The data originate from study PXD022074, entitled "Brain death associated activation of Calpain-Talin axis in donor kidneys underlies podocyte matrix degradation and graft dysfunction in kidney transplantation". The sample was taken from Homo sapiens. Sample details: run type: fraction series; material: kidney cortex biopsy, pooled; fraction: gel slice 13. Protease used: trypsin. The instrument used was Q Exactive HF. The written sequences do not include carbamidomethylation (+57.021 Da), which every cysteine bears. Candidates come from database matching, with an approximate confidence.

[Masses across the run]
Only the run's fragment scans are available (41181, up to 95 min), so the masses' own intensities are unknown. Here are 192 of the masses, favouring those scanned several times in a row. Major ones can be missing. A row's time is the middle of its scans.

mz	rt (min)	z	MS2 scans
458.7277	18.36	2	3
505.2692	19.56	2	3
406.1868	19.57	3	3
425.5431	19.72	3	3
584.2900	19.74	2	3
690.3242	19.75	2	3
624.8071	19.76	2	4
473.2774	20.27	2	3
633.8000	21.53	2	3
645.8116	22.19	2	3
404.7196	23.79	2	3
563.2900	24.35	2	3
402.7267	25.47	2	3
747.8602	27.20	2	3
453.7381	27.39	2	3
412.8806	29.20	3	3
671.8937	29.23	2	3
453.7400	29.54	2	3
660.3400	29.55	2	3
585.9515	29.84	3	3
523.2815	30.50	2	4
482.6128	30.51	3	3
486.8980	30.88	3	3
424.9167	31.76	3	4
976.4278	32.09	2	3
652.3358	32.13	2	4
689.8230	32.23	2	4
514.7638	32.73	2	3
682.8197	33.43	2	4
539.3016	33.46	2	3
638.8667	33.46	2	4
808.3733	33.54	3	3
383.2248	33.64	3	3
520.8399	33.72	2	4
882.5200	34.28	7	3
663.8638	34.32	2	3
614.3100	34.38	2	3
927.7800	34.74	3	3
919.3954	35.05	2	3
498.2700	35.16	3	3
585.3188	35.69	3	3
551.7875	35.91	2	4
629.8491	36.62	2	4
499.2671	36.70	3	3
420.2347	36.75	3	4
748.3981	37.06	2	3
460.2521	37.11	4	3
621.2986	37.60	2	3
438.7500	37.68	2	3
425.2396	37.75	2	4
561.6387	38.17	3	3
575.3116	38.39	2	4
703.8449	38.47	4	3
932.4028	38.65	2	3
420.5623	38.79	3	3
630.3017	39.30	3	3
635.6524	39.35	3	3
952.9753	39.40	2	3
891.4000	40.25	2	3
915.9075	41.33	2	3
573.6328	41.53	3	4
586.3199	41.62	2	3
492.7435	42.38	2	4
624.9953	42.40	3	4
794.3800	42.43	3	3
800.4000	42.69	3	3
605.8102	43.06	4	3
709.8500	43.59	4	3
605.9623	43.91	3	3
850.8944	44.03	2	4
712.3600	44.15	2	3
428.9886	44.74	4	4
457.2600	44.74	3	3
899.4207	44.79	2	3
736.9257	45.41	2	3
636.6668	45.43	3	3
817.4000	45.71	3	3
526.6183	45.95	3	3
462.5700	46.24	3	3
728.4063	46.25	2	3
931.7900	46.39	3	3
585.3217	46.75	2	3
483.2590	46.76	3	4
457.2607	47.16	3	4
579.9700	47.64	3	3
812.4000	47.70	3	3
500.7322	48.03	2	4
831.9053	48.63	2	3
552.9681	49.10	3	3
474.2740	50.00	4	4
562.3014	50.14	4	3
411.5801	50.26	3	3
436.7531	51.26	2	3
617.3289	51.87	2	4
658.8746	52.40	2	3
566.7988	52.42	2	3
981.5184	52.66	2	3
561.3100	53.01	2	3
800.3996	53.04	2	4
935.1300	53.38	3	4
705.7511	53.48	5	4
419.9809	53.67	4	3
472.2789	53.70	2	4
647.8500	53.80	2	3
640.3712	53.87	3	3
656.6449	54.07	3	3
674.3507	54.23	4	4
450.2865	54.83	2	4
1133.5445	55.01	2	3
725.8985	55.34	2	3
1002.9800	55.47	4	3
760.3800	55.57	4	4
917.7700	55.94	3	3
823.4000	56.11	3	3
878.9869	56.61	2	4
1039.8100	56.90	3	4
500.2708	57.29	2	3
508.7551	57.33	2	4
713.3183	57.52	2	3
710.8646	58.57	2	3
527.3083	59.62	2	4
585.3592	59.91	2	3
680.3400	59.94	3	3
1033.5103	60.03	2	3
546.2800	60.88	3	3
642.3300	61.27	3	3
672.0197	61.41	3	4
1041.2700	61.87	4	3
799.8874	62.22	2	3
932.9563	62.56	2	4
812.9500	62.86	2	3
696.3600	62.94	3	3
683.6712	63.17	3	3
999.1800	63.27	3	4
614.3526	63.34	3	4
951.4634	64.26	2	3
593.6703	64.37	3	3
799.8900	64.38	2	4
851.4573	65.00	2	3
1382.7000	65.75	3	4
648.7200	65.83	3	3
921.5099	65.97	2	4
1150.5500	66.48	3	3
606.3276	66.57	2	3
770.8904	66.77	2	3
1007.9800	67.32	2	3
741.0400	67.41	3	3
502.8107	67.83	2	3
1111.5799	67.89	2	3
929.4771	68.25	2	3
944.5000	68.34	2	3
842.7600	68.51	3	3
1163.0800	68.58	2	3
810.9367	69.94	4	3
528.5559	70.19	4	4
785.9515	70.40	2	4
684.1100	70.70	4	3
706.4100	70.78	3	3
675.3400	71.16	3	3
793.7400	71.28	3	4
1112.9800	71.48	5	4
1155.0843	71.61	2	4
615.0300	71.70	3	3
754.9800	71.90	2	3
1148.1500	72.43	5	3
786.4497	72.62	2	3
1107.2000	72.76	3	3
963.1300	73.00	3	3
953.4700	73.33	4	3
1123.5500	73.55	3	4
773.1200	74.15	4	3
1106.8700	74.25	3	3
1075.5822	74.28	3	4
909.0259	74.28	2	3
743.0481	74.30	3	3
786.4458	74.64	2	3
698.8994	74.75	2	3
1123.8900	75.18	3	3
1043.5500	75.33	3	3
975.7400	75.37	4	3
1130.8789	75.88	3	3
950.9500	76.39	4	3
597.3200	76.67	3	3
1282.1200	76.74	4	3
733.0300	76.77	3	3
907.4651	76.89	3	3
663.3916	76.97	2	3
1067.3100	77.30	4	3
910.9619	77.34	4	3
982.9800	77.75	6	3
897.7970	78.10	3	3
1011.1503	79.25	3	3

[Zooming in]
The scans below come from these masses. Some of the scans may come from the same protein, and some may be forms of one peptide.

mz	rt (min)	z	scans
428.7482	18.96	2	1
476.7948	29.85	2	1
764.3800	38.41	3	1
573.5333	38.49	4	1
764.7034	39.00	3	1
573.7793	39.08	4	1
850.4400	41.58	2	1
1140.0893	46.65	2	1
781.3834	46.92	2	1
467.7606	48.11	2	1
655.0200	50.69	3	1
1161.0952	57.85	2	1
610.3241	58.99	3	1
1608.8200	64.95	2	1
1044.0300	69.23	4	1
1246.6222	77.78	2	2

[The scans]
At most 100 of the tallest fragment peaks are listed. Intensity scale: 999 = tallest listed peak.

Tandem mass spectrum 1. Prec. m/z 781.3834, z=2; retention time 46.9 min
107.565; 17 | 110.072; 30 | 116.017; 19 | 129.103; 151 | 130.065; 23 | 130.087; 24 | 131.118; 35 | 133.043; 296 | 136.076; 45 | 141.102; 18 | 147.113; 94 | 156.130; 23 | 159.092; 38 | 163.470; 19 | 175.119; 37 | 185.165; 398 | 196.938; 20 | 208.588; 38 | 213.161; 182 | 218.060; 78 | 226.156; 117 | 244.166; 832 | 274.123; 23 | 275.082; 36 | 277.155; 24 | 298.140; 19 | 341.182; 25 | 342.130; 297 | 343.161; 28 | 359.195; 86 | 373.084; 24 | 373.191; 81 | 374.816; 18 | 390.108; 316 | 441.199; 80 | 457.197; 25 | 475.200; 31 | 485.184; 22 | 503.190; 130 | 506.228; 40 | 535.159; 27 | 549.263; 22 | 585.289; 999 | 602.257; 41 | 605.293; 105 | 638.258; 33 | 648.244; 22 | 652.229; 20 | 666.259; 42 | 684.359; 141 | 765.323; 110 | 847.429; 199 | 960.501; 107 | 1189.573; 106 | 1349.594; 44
What each peak is:
147.11: y1 +K
244.17: y2 +P
359.20: y3 +D
585.29: y5 +PE
684.36: y6 +V
847.43: y7 +Y
960.50: y8 +I
1189.57: y11 +GGD
1349.59: y12 +C
213.16: b2 +VL
373.19: b3 +C
602.26: b6 +GGD
129.10: y1-H2O
130.09: y1-NH3
226.16: y2-H2O
341.18: y3-H2O
185.17: a2
218.06: int CG
274.12: int LC
275.08: int CGG
277.16: int IY
342.13: int PED
343.16: int GGDI
390.11: int CGGD
441.20: int VPED
133.04: immonium C(cam)
136.08: immonium Y
Peptide matches:
- VLCGGDIYVPEDPK [0.99]
Protein: 4-trimethylaminobutyraldehyde dehydrogenase (ALDH9A1, P49189)

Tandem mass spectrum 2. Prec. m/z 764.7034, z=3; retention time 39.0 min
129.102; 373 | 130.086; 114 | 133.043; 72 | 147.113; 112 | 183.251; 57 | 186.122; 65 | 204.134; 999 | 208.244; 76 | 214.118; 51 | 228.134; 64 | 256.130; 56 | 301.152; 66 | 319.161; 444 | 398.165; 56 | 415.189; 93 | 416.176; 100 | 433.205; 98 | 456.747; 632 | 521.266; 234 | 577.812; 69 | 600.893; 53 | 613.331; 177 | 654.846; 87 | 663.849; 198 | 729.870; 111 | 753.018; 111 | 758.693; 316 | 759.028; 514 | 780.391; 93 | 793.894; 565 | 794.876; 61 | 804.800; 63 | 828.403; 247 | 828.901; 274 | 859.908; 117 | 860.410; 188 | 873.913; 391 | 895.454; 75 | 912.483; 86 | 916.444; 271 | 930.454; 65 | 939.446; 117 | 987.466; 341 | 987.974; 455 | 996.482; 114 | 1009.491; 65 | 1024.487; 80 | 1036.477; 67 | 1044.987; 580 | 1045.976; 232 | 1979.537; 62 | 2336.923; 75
What each peak is:
147.11: y1 +K
204.13: y2 +G
319.16: y3 +N[Deamidated]
433.21: y4 +N
912.48: b7
456.75: b7^2
521.27: b8^2 +E
577.81: b9^2 +I
613.33: b10^2 +A
663.85: b11^2 +T
793.89: b13^2 +ME
873.91: b14^2 +C
930.45: b15^2 +I
987.47: b16^2 +N
1044.99: b17^2 +N[Deamidated]
129.10: y1-H2O
130.09: y1-NH3
186.12: y2-H2O
301.15: y3-H2O
416.18: y4-NH3
895.45: b7-NH3
654.85: b11-H2O^2
1036.48: b17-NH3^2
758.69: precursor-H2O^3
759.03: precursor-NH3^3
228.13: int IN
133.04: immonium C(cam)
987.97: b16^2 13C
Peptide matches:
- IIREREDEIATMECINN[Deamidated]GK [0.99]
Protein: 4-trimethylaminobutyraldehyde dehydrogenase (ALDH9A1, P49189)

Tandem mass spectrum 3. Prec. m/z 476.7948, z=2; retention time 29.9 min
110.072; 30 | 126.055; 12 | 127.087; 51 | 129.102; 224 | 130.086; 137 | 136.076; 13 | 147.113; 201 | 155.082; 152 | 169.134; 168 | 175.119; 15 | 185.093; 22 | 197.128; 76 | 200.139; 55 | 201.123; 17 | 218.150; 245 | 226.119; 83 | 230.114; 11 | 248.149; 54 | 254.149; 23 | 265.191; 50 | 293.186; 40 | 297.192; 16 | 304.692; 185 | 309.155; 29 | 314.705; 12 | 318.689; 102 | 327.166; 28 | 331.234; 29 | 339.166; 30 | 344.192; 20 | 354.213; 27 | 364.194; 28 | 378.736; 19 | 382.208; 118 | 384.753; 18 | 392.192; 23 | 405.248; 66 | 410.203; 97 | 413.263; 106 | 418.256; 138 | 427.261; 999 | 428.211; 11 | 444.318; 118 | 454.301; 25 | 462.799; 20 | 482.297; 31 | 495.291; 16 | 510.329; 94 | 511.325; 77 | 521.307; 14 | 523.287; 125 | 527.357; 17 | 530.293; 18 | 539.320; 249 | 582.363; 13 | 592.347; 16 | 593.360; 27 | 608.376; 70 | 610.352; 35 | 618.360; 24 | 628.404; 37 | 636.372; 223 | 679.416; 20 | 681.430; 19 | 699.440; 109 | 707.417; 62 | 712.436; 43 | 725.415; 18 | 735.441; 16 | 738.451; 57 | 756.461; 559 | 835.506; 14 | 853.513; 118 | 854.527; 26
What each peak is:
147.11: y1 +K
511.33: b5
608.38: b6 +P
304.69: b6^2
129.10: y1-H2O
130.09: y1-NH3
Peptide matches:
- KTPAIPTPK [0.40]
- something else [0.60]
Protein: Nascent polypeptide-associated complex subunit alpha, muscle-specific form (NACA, E9PAV3), if the peptide is right

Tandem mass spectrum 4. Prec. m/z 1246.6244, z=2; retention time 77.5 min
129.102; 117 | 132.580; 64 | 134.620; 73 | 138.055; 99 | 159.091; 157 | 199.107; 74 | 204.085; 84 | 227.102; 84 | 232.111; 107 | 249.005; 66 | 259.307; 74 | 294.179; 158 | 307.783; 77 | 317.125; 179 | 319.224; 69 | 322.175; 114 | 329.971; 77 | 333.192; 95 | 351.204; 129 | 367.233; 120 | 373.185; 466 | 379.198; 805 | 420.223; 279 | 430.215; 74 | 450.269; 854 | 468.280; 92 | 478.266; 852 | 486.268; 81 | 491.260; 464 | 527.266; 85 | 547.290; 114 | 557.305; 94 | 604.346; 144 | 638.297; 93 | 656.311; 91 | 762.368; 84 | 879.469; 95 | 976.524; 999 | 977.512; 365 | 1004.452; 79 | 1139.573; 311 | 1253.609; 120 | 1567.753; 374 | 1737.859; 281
What each peak is:
333.19: y2 +WK
420.22: y3 +S
491.26: y4 +A
604.35: y5 +I
879.47: y7 +FQ
976.52: y8 +P
1139.57: y9 +Y
1253.61: y10 +N
1567.75: y13 +GAW
1737.86: y15 +GI
227.10: b2 +EP
656.31: b6
129.10: y1-H2O
322.18: b3-H2O
379.20: b4-H2O
478.27: b5-H2O
638.30: b6-H2O
199.11: a2
317.13: int GVC
367.23: int PLGV
373.19: int PFQ
486.27: int PFQI
527.27: int PLGVC
557.31: int PFQIA
159.09: immonium W
Peptide matches:
- EPLGVCVGIGAWNYPFQIASWK [0.99]
Protein: 4-trimethylaminobutyraldehyde dehydrogenase (ALDH9A1, P49189)

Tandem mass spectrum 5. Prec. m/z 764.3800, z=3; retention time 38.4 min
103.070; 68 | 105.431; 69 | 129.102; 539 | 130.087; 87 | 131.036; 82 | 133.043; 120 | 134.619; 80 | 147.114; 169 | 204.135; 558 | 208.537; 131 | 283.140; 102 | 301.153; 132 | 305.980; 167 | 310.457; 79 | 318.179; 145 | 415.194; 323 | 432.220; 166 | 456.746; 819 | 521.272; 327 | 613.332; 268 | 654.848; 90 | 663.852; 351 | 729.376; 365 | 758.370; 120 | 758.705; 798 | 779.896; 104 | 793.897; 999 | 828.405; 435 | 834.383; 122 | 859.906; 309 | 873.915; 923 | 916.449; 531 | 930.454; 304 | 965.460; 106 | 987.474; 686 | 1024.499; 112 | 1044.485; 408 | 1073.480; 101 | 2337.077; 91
Compared with scan 2, the neutral mass is about 0.97 Da lighter. Shared peaks include scan 2's b10^2, b11^2, b13^2, b14^2, b15^2, b16^2, y1 and y2. Shifted by that mass, divided by the ion's charge: that scan's b17^2 to 1044.49.
What each peak is:
147.11: y1 +K
204.14: y2 +G
318.18: y3 +N
432.22: y4 +N
834.38: y7 +ECI
456.75: b7^2
521.27: b8^2 +E
613.33: b10^2 +IA
663.85: b11^2 +T
729.38: b12^2 +M
793.90: b13^2 +E
873.92: b14^2 +C
930.45: b15^2 +I
987.47: b16^2 +N
1044.49: b17^2 +N
129.10: y1-H2O
130.09: y1-NH3
301.15: y3-NH3
415.19: y4-NH3
1024.50: b8-NH3
654.85: b11-H2O^2
758.37: precursor-H2O^3
758.71: precursor-NH3^3
133.04: immonium C(cam)
Peptide matches:
- IIREREDEIATMECINNGK [0.90]
Protein: 4-trimethylaminobutyraldehyde dehydrogenase (ALDH9A1, P49189)

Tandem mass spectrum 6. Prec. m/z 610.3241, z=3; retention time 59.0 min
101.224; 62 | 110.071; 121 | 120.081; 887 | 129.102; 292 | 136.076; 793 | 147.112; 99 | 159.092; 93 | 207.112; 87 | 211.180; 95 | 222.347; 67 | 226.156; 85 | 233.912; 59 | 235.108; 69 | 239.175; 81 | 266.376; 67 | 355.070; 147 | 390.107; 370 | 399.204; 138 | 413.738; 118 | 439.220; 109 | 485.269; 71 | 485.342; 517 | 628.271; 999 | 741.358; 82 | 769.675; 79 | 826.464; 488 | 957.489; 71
What each peak is:
147.11: y1 +K
485.34: y4 +PKL
826.46: y7 +PED
413.74: y7^2
239.18: b2 +[Delta:H(2)C(2)]-VL
399.20: b3 +C
628.27: b6 +GGD
741.36: b7 +I
129.10: y1-H2O
211.18: a2
226.16: int PK
390.11: int CGGD
136.08: immonium Y
Peptide matches:
- [Delta:H(2)C(2)]-VLCGGDIYVPEDPKLK [0.40]
- something else [0.60]
Protein: 4-trimethylaminobutyraldehyde dehydrogenase (ALDH9A1, P49189), if the peptide is right

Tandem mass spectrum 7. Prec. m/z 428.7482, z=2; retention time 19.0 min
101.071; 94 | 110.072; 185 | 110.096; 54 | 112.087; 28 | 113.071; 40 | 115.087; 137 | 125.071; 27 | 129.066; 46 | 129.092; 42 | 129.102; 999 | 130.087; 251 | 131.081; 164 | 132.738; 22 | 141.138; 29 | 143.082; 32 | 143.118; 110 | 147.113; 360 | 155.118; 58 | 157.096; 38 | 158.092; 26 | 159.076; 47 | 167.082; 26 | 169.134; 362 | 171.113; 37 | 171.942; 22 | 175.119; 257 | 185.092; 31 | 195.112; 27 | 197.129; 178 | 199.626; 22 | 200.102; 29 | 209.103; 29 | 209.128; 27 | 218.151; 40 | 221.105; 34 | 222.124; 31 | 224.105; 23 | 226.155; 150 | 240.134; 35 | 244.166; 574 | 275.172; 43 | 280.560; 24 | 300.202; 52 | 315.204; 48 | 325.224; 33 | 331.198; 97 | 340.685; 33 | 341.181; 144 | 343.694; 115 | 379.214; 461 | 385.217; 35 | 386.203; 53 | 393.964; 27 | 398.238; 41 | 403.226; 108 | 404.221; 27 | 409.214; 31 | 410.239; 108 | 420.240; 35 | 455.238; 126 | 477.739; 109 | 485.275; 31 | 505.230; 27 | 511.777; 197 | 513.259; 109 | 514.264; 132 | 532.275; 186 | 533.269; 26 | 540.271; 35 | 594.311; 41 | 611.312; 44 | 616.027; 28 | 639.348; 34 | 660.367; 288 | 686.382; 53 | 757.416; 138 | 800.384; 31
What each peak is: -
Peptide matches: none found

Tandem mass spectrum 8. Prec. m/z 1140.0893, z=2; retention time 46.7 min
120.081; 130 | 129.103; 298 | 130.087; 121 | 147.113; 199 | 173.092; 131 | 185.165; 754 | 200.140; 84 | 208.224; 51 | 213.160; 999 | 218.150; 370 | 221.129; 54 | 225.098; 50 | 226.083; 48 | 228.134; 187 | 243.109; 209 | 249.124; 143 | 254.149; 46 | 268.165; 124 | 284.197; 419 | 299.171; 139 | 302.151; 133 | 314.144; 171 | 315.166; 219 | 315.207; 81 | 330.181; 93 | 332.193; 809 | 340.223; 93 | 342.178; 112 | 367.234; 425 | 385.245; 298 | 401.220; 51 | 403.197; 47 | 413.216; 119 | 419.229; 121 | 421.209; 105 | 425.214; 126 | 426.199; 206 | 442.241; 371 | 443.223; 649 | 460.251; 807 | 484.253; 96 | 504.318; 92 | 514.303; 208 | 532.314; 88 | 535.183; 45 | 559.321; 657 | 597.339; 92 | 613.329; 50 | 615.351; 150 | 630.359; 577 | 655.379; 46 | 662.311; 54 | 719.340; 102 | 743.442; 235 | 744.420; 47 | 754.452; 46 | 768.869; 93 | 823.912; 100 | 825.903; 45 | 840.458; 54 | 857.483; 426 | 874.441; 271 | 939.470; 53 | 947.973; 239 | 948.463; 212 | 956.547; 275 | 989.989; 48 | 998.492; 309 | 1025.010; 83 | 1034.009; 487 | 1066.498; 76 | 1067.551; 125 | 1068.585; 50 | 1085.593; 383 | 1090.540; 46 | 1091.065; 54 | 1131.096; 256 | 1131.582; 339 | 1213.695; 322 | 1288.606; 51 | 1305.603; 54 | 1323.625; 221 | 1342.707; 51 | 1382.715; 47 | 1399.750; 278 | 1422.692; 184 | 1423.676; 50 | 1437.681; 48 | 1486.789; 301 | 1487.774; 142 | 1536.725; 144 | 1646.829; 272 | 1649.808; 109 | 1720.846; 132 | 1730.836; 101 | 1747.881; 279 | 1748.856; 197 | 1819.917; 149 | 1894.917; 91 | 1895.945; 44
What each peak is:
147.11: y1 +K
218.15: y2 +A
332.19: y3 +N
460.25: y4 +Q
559.32: y5 +V
630.36: y6 +A
743.44: y7 +L
857.48: y8 +N
956.55: y9 +V
1085.59: y10 +E
1213.70: y11 +K
1399.75: y13 +GE
1486.79: y14 +S
1646.83: y15 +C
823.91: y15^2
1747.88: y16 +T
874.44: y16^2
1894.92: y17 +F
947.97: y17^2
998.49: y18^2 +T
1034.01: y19^2 +A
1090.54: y20^2 +I
213.16: b2 +VI
284.20: b3 +A
385.25: b4 +T
532.31: b5 +F
1066.50: b10
1323.63: b12 +KE
662.31: b12^2
1422.69: b13 +V
1536.73: b14 +N
768.87: b14^2
1649.81: b15 +L
1720.85: b16 +A
1819.92: b17 +V
129.10: y1-H2O
130.09: y1-NH3
200.14: y2-H2O
315.17: y3-NH3
442.24: y4-H2O
443.22: y4-NH3
613.33: y6-NH3
840.46: y8-NH3
1068.59: y10-NH3
1382.72: y13-NH3
1730.84: y16-NH3
939.47: y17-NH3^2
989.99: y18-NH3^2
1025.01: y19-H2O^2
367.23: b4-H2O
514.30: b5-H2O
615.35: b6-H2O
1305.60: b12-H2O
185.17: a2
504.32: a5
1131.10: precursor-H2O^2
1131.58: precursor-NH3^2
173.09: int AT
221.13: int TF-CO
228.13: int NL
243.11: int QN
249.12: int TF
299.17: int NLA
314.14: int QNA
342.18: int VQN
413.22: int AVQN
421.21: int ATFT
120.08: immonium F
Peptide matches:
- VIATFTCSGEKEVNLAVQNAK [0.99]
Protein: 4-trimethylaminobutyraldehyde dehydrogenase (ALDH9A1, P49189)

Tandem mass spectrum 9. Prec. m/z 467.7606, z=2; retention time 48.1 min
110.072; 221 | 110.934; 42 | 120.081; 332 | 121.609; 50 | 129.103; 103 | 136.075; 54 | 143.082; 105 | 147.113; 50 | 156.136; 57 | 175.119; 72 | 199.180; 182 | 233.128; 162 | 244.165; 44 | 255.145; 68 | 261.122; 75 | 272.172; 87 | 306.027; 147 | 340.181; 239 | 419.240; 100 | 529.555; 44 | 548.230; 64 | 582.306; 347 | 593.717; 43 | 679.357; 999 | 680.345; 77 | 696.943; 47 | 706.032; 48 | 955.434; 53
What each peak is:
175.12: y1 +R
272.17: y2 +P
419.24: y3 +F
582.31: y4 +Y
679.36: y5 +P
340.18: y5^2
143.08: b2 +AA
255.15: y2-NH3
233.13: int PY-CO
261.12: int PY
120.08: immonium F
136.08: immonium Y
Peptide matches:
- AALPYFPR [0.99]
Protein: Olfactomedin-like protein 3 (OLFML3, Q9NRN5)

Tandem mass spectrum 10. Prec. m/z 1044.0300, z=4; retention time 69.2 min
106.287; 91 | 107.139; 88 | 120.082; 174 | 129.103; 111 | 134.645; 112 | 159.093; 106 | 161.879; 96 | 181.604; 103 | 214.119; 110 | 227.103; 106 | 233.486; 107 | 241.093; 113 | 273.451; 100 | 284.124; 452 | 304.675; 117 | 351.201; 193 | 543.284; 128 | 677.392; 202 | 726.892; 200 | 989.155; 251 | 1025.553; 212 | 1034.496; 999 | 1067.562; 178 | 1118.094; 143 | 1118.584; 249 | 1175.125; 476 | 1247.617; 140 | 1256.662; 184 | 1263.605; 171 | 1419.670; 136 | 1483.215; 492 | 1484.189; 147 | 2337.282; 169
What each peak is: -
Peptide matches: unidentified

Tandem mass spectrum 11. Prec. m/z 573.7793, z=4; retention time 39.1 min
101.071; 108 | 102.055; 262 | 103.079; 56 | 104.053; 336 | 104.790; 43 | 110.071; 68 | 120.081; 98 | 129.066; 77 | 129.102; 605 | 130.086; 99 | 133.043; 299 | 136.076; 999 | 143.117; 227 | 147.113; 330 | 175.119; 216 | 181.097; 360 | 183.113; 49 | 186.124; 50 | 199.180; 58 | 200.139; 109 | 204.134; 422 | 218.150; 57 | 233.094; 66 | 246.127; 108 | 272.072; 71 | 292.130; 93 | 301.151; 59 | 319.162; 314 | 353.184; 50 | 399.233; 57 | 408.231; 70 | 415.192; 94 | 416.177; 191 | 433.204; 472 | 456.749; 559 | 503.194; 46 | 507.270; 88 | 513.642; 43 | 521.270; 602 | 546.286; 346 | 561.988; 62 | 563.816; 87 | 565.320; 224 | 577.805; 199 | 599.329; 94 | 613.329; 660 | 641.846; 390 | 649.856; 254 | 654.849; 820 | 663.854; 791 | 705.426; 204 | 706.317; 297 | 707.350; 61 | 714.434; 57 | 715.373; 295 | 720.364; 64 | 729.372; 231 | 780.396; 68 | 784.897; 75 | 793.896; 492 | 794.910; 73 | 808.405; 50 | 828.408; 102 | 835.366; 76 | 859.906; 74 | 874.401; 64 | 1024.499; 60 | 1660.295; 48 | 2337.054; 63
The same neutral mass as scan 2, in a different charge state and at about the same time. Shared peaks include that scan's b9^2, b10^2, b11^2, b13^2, y1, y2, y3 and y4.
What each peak is:
147.11: y1 +K
204.13: y2 +G
319.16: y3 +N[Deamidated]
433.20: y4 +N
546.29: y5 +I
706.32: y6 +C
835.37: y7 +E
399.23: b6^2
456.75: b7^2 +D
521.27: b8^2 +E
577.81: b9^2 +I
613.33: b10^2 +A
663.85: b11^2 +T
729.37: b12^2 +M
793.90: b13^2 +E
129.10: y1-H2O
130.09: y1-NH3
186.12: y2-H2O
301.15: y3-H2O
415.19: y4-H2O
416.18: y4-NH3
1024.50: b8-NH3
654.85: b11-H2O^2
720.36: b12-H2O^2
784.90: b13-H2O^2
199.18: a2
233.09: int TM
503.19: int CINN[Deamidated]
102.06: immonium E
104.05: immonium M
133.04: immonium C(cam)
Peptide matches:
- IIREREDEIATMECINN[Deamidated]GK [0.98]
Protein: 4-trimethylaminobutyraldehyde dehydrogenase (ALDH9A1, P49189)

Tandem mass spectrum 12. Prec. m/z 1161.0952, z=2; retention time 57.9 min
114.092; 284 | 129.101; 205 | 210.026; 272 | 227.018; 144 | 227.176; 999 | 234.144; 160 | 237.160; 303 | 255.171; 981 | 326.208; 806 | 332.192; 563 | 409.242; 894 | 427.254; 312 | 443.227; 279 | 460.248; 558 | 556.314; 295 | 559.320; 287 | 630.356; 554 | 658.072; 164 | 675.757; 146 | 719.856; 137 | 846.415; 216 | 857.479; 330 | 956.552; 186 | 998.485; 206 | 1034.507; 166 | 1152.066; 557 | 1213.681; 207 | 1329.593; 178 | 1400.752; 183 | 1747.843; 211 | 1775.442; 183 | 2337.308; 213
Compared with scan 8, this peptide measures about 42.01 Da heavier. Recurring here: that scan's y3, y4, y5, y6, y8, y9, y11 and y18^2. Shifted by that mass: scan 8's b2 to 255.17, b3 to 326.21, b4 to 427.25.
What each peak is:
332.19: y3 +NAK
460.25: y4 +Q
559.32: y5 +V
630.36: y6 +A
857.48: y8 +NL
956.55: y9 +V
1213.68: y11 +KE
1747.84: y16
998.49: y18^2 +TF
255.17: b2 +[Acetyl]-VI
326.21: b3 +A
427.25: b4 +T
846.42: b15^2
129.10: y1-H2O
443.23: y4-NH3
237.16: b2-H2O
409.24: b4-H2O
556.31: b5-H2O
114.09: a1
227.18: a2
1152.07: precursor-H2O^2
Peptide matches:
- [Acetyl]-VIATFTCSGEKEVNLAVQNAK [0.90]
Protein: 4-trimethylaminobutyraldehyde dehydrogenase (ALDH9A1, P49189)

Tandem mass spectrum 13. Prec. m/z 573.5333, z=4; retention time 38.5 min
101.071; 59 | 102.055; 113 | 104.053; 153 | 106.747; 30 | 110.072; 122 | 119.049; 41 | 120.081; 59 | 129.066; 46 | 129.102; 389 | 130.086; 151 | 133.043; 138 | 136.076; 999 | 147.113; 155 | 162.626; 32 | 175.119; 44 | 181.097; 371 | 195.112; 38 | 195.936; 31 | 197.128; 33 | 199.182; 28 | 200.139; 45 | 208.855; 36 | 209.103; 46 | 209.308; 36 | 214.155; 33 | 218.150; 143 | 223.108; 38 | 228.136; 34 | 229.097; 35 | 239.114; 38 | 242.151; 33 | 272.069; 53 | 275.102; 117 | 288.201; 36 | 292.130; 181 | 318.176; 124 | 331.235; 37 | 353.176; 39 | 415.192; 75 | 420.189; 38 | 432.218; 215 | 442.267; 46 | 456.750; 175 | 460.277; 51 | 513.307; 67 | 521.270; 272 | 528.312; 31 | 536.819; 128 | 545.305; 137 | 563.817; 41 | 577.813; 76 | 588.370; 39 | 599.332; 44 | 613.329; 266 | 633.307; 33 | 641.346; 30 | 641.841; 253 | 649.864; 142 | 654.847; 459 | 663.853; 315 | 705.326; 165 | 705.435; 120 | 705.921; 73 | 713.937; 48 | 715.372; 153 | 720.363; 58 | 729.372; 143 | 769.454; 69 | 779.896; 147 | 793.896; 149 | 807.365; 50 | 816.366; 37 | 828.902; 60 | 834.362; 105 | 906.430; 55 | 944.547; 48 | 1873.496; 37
The same neutral mass as scan 5, in a different charge state and at about the same time. Shared peaks include scan 5's b8^2, b10^2, b11^2, b12^2, b13^2, y1, y3 and y4.
What each peak is:
147.11: y1 +K
318.18: y3 +NG
432.22: y4 +N
545.31: y5 +I
705.33: y6 +C
353.18: y6^2
456.75: b7^2
521.27: b8^2 +E
577.81: b9^2 +I
613.33: b10^2 +A
663.85: b11^2 +T
729.37: b12^2 +M
793.90: b13^2 +E
129.10: y1-H2O
130.09: y1-NH3
415.19: y4-NH3
816.37: y7-H2O
654.85: b11-H2O^2
720.36: b12-H2O^2
199.18: a2
102.06: immonium E
104.05: immonium M
133.04: immonium C(cam)
Peptide matches:
- IIREREDEIATMECINNGK [0.99]
Protein: 4-trimethylaminobutyraldehyde dehydrogenase (ALDH9A1, P49189)
Further peaks fit a co-eluting peptide: YQQLIKENLKEIAK/3 at m/z 573.33, with y2 218.15, b2 292.13, y3 331.24, b3 420.19, y4 460.28, y5 588.37

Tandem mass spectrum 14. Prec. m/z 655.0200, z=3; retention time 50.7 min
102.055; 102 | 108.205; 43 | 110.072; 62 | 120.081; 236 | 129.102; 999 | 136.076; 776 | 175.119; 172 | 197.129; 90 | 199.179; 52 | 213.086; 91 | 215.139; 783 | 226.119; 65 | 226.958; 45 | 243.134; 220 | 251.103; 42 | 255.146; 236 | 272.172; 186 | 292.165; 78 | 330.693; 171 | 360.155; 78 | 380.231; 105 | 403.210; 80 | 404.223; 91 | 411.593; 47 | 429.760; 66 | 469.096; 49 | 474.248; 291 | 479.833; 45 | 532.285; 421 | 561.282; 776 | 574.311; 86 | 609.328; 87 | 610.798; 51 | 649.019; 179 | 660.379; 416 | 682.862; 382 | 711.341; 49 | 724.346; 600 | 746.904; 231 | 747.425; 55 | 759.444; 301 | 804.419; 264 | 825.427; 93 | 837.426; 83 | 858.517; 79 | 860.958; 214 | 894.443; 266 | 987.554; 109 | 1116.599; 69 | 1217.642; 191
What each peak is:
175.12: y1 +R
404.22: y3 +TQ
532.29: y4 +Q
660.38: y5 +K
330.69: y5^2
759.44: y6 +V
380.23: y6^2
858.52: y7 +V
429.76: y7^2
987.55: y8 +E
1116.60: y9 +E
1217.64: y10 +T
609.33: y10^2
682.86: y11^2 +F
746.90: y12^2 +K
804.42: y13^2 +D
860.96: y14^2 +L
574.31: y14^3
243.13: b2 +EI
102.06: a1
215.14: a2
649.02: precursor-H2O^3
120.08: immonium F
Peptide matches:
- EILDKFTEEVVKQTQR [0.99]
Protein: 4-trimethylaminobutyraldehyde dehydrogenase (ALDH9A1, P49189)

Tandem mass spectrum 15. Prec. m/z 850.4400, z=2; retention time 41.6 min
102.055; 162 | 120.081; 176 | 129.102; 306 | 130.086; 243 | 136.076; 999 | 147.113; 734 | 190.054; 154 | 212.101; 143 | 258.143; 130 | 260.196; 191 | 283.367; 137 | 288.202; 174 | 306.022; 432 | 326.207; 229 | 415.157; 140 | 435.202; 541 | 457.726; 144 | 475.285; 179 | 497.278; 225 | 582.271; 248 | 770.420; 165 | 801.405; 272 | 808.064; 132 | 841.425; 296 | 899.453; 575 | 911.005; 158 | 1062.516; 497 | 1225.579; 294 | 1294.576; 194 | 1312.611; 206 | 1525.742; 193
What each peak is:
147.11: y1 +K
260.20: y2 +L
475.29: y4 +SQ
801.41: y6 +YY
899.45: b8
1062.52: b9 +Y
1225.58: b10 +Y
1312.61: b11 +S
129.10: y1-H2O
130.09: y1-NH3
102.06: a1
841.43: precursor-H2O^2
136.08: immonium Y
Peptide matches:
- ENGRVTIEYYSQLK [0.99]
Protein: 4-trimethylaminobutyraldehyde dehydrogenase (ALDH9A1, P49189)

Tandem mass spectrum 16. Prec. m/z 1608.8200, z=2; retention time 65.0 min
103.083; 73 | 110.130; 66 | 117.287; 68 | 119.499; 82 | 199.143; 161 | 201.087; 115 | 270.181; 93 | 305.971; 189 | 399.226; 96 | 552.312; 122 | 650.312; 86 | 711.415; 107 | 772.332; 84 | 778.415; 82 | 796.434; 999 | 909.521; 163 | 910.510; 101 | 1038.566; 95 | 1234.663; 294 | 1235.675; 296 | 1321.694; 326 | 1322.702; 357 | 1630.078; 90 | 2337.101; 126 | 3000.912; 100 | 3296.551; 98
What each peak is:
552.31: y5
796.43: y7 +PF
909.52: y8 +L
1038.57: y9 +E
1234.66: y11 +PV
1321.69: y12 +S
199.14: b2 +VV
270.18: b3 +A
399.23: b4 +E
711.42: b7 +LQA
201.09: int AE
1235.68: y11 13C
1322.70: y12 13C
Peptide matches:
- VVAELQAGTCFINNYNVSPVELPFGGYKK with an M+2 precursor [0.70]
- VVAELQAGTCFINN[Deamidated]YNVSPVELPFGGYKK with an M+1 precursor [0.05]
- VVAELQAGTCFIN[Deamidated]NYNVSPVELPFGGYKK with an M+1 precursor [0.05]
- something else [0.20]
Protein: 4-trimethylaminobutyraldehyde dehydrogenase (ALDH9A1, P49189)

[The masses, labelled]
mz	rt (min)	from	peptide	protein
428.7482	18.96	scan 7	not assigned	-
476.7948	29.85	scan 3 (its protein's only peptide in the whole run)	KTPAIPTPK (only a guess)	NACA, if the peptide is right (rests on one peptide)
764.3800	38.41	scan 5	IIREREDEIATMECINNGK	ALDH9A1
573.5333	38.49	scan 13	IIREREDEIATMECINNGK	ALDH9A1
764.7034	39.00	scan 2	IIREREDEIATMECINN[Deamidated]GK	ALDH9A1
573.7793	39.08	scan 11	IIREREDEIATMECINN[Deamidated]GK	ALDH9A1
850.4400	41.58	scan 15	ENGRVTIEYYSQLK	ALDH9A1
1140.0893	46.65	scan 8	VIATFTCSGEKEVNLAVQNAK	ALDH9A1
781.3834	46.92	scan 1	VLCGGDIYVPEDPK	ALDH9A1
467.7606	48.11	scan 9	AALPYFPR	OLFML3
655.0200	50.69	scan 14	EILDKFTEEVVKQTQR	ALDH9A1
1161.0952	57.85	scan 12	[Acetyl]-VIATFTCSGEKEVNLAVQNAK	ALDH9A1
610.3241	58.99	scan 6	[Delta:H(2)C(2)]-VLCGGDIYVPEDPKLK (only a guess)	ALDH9A1, if the peptide is right
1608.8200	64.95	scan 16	VVAELQAGTCFINNYNVSPVELPFGGYKK with an M+2 precursor (uncertain)	ALDH9A1
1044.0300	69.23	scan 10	not assigned	-
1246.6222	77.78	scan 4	EPLGVCVGIGAWNYPFQIASWK	ALDH9A1

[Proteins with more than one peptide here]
- Scans 1, 2, 4, 5, 8, 11, 12, 13, 14, 15 and 16: 7 peptides of 4-trimethylaminobutyraldehyde dehydrogenase (ALDH9A1, P49189). These scans cover residues 39-59, 83-101, 145-166, 299-314, 353-366, 434-462 and 468-481 of its 494 residues. Scan 6 may belong here too.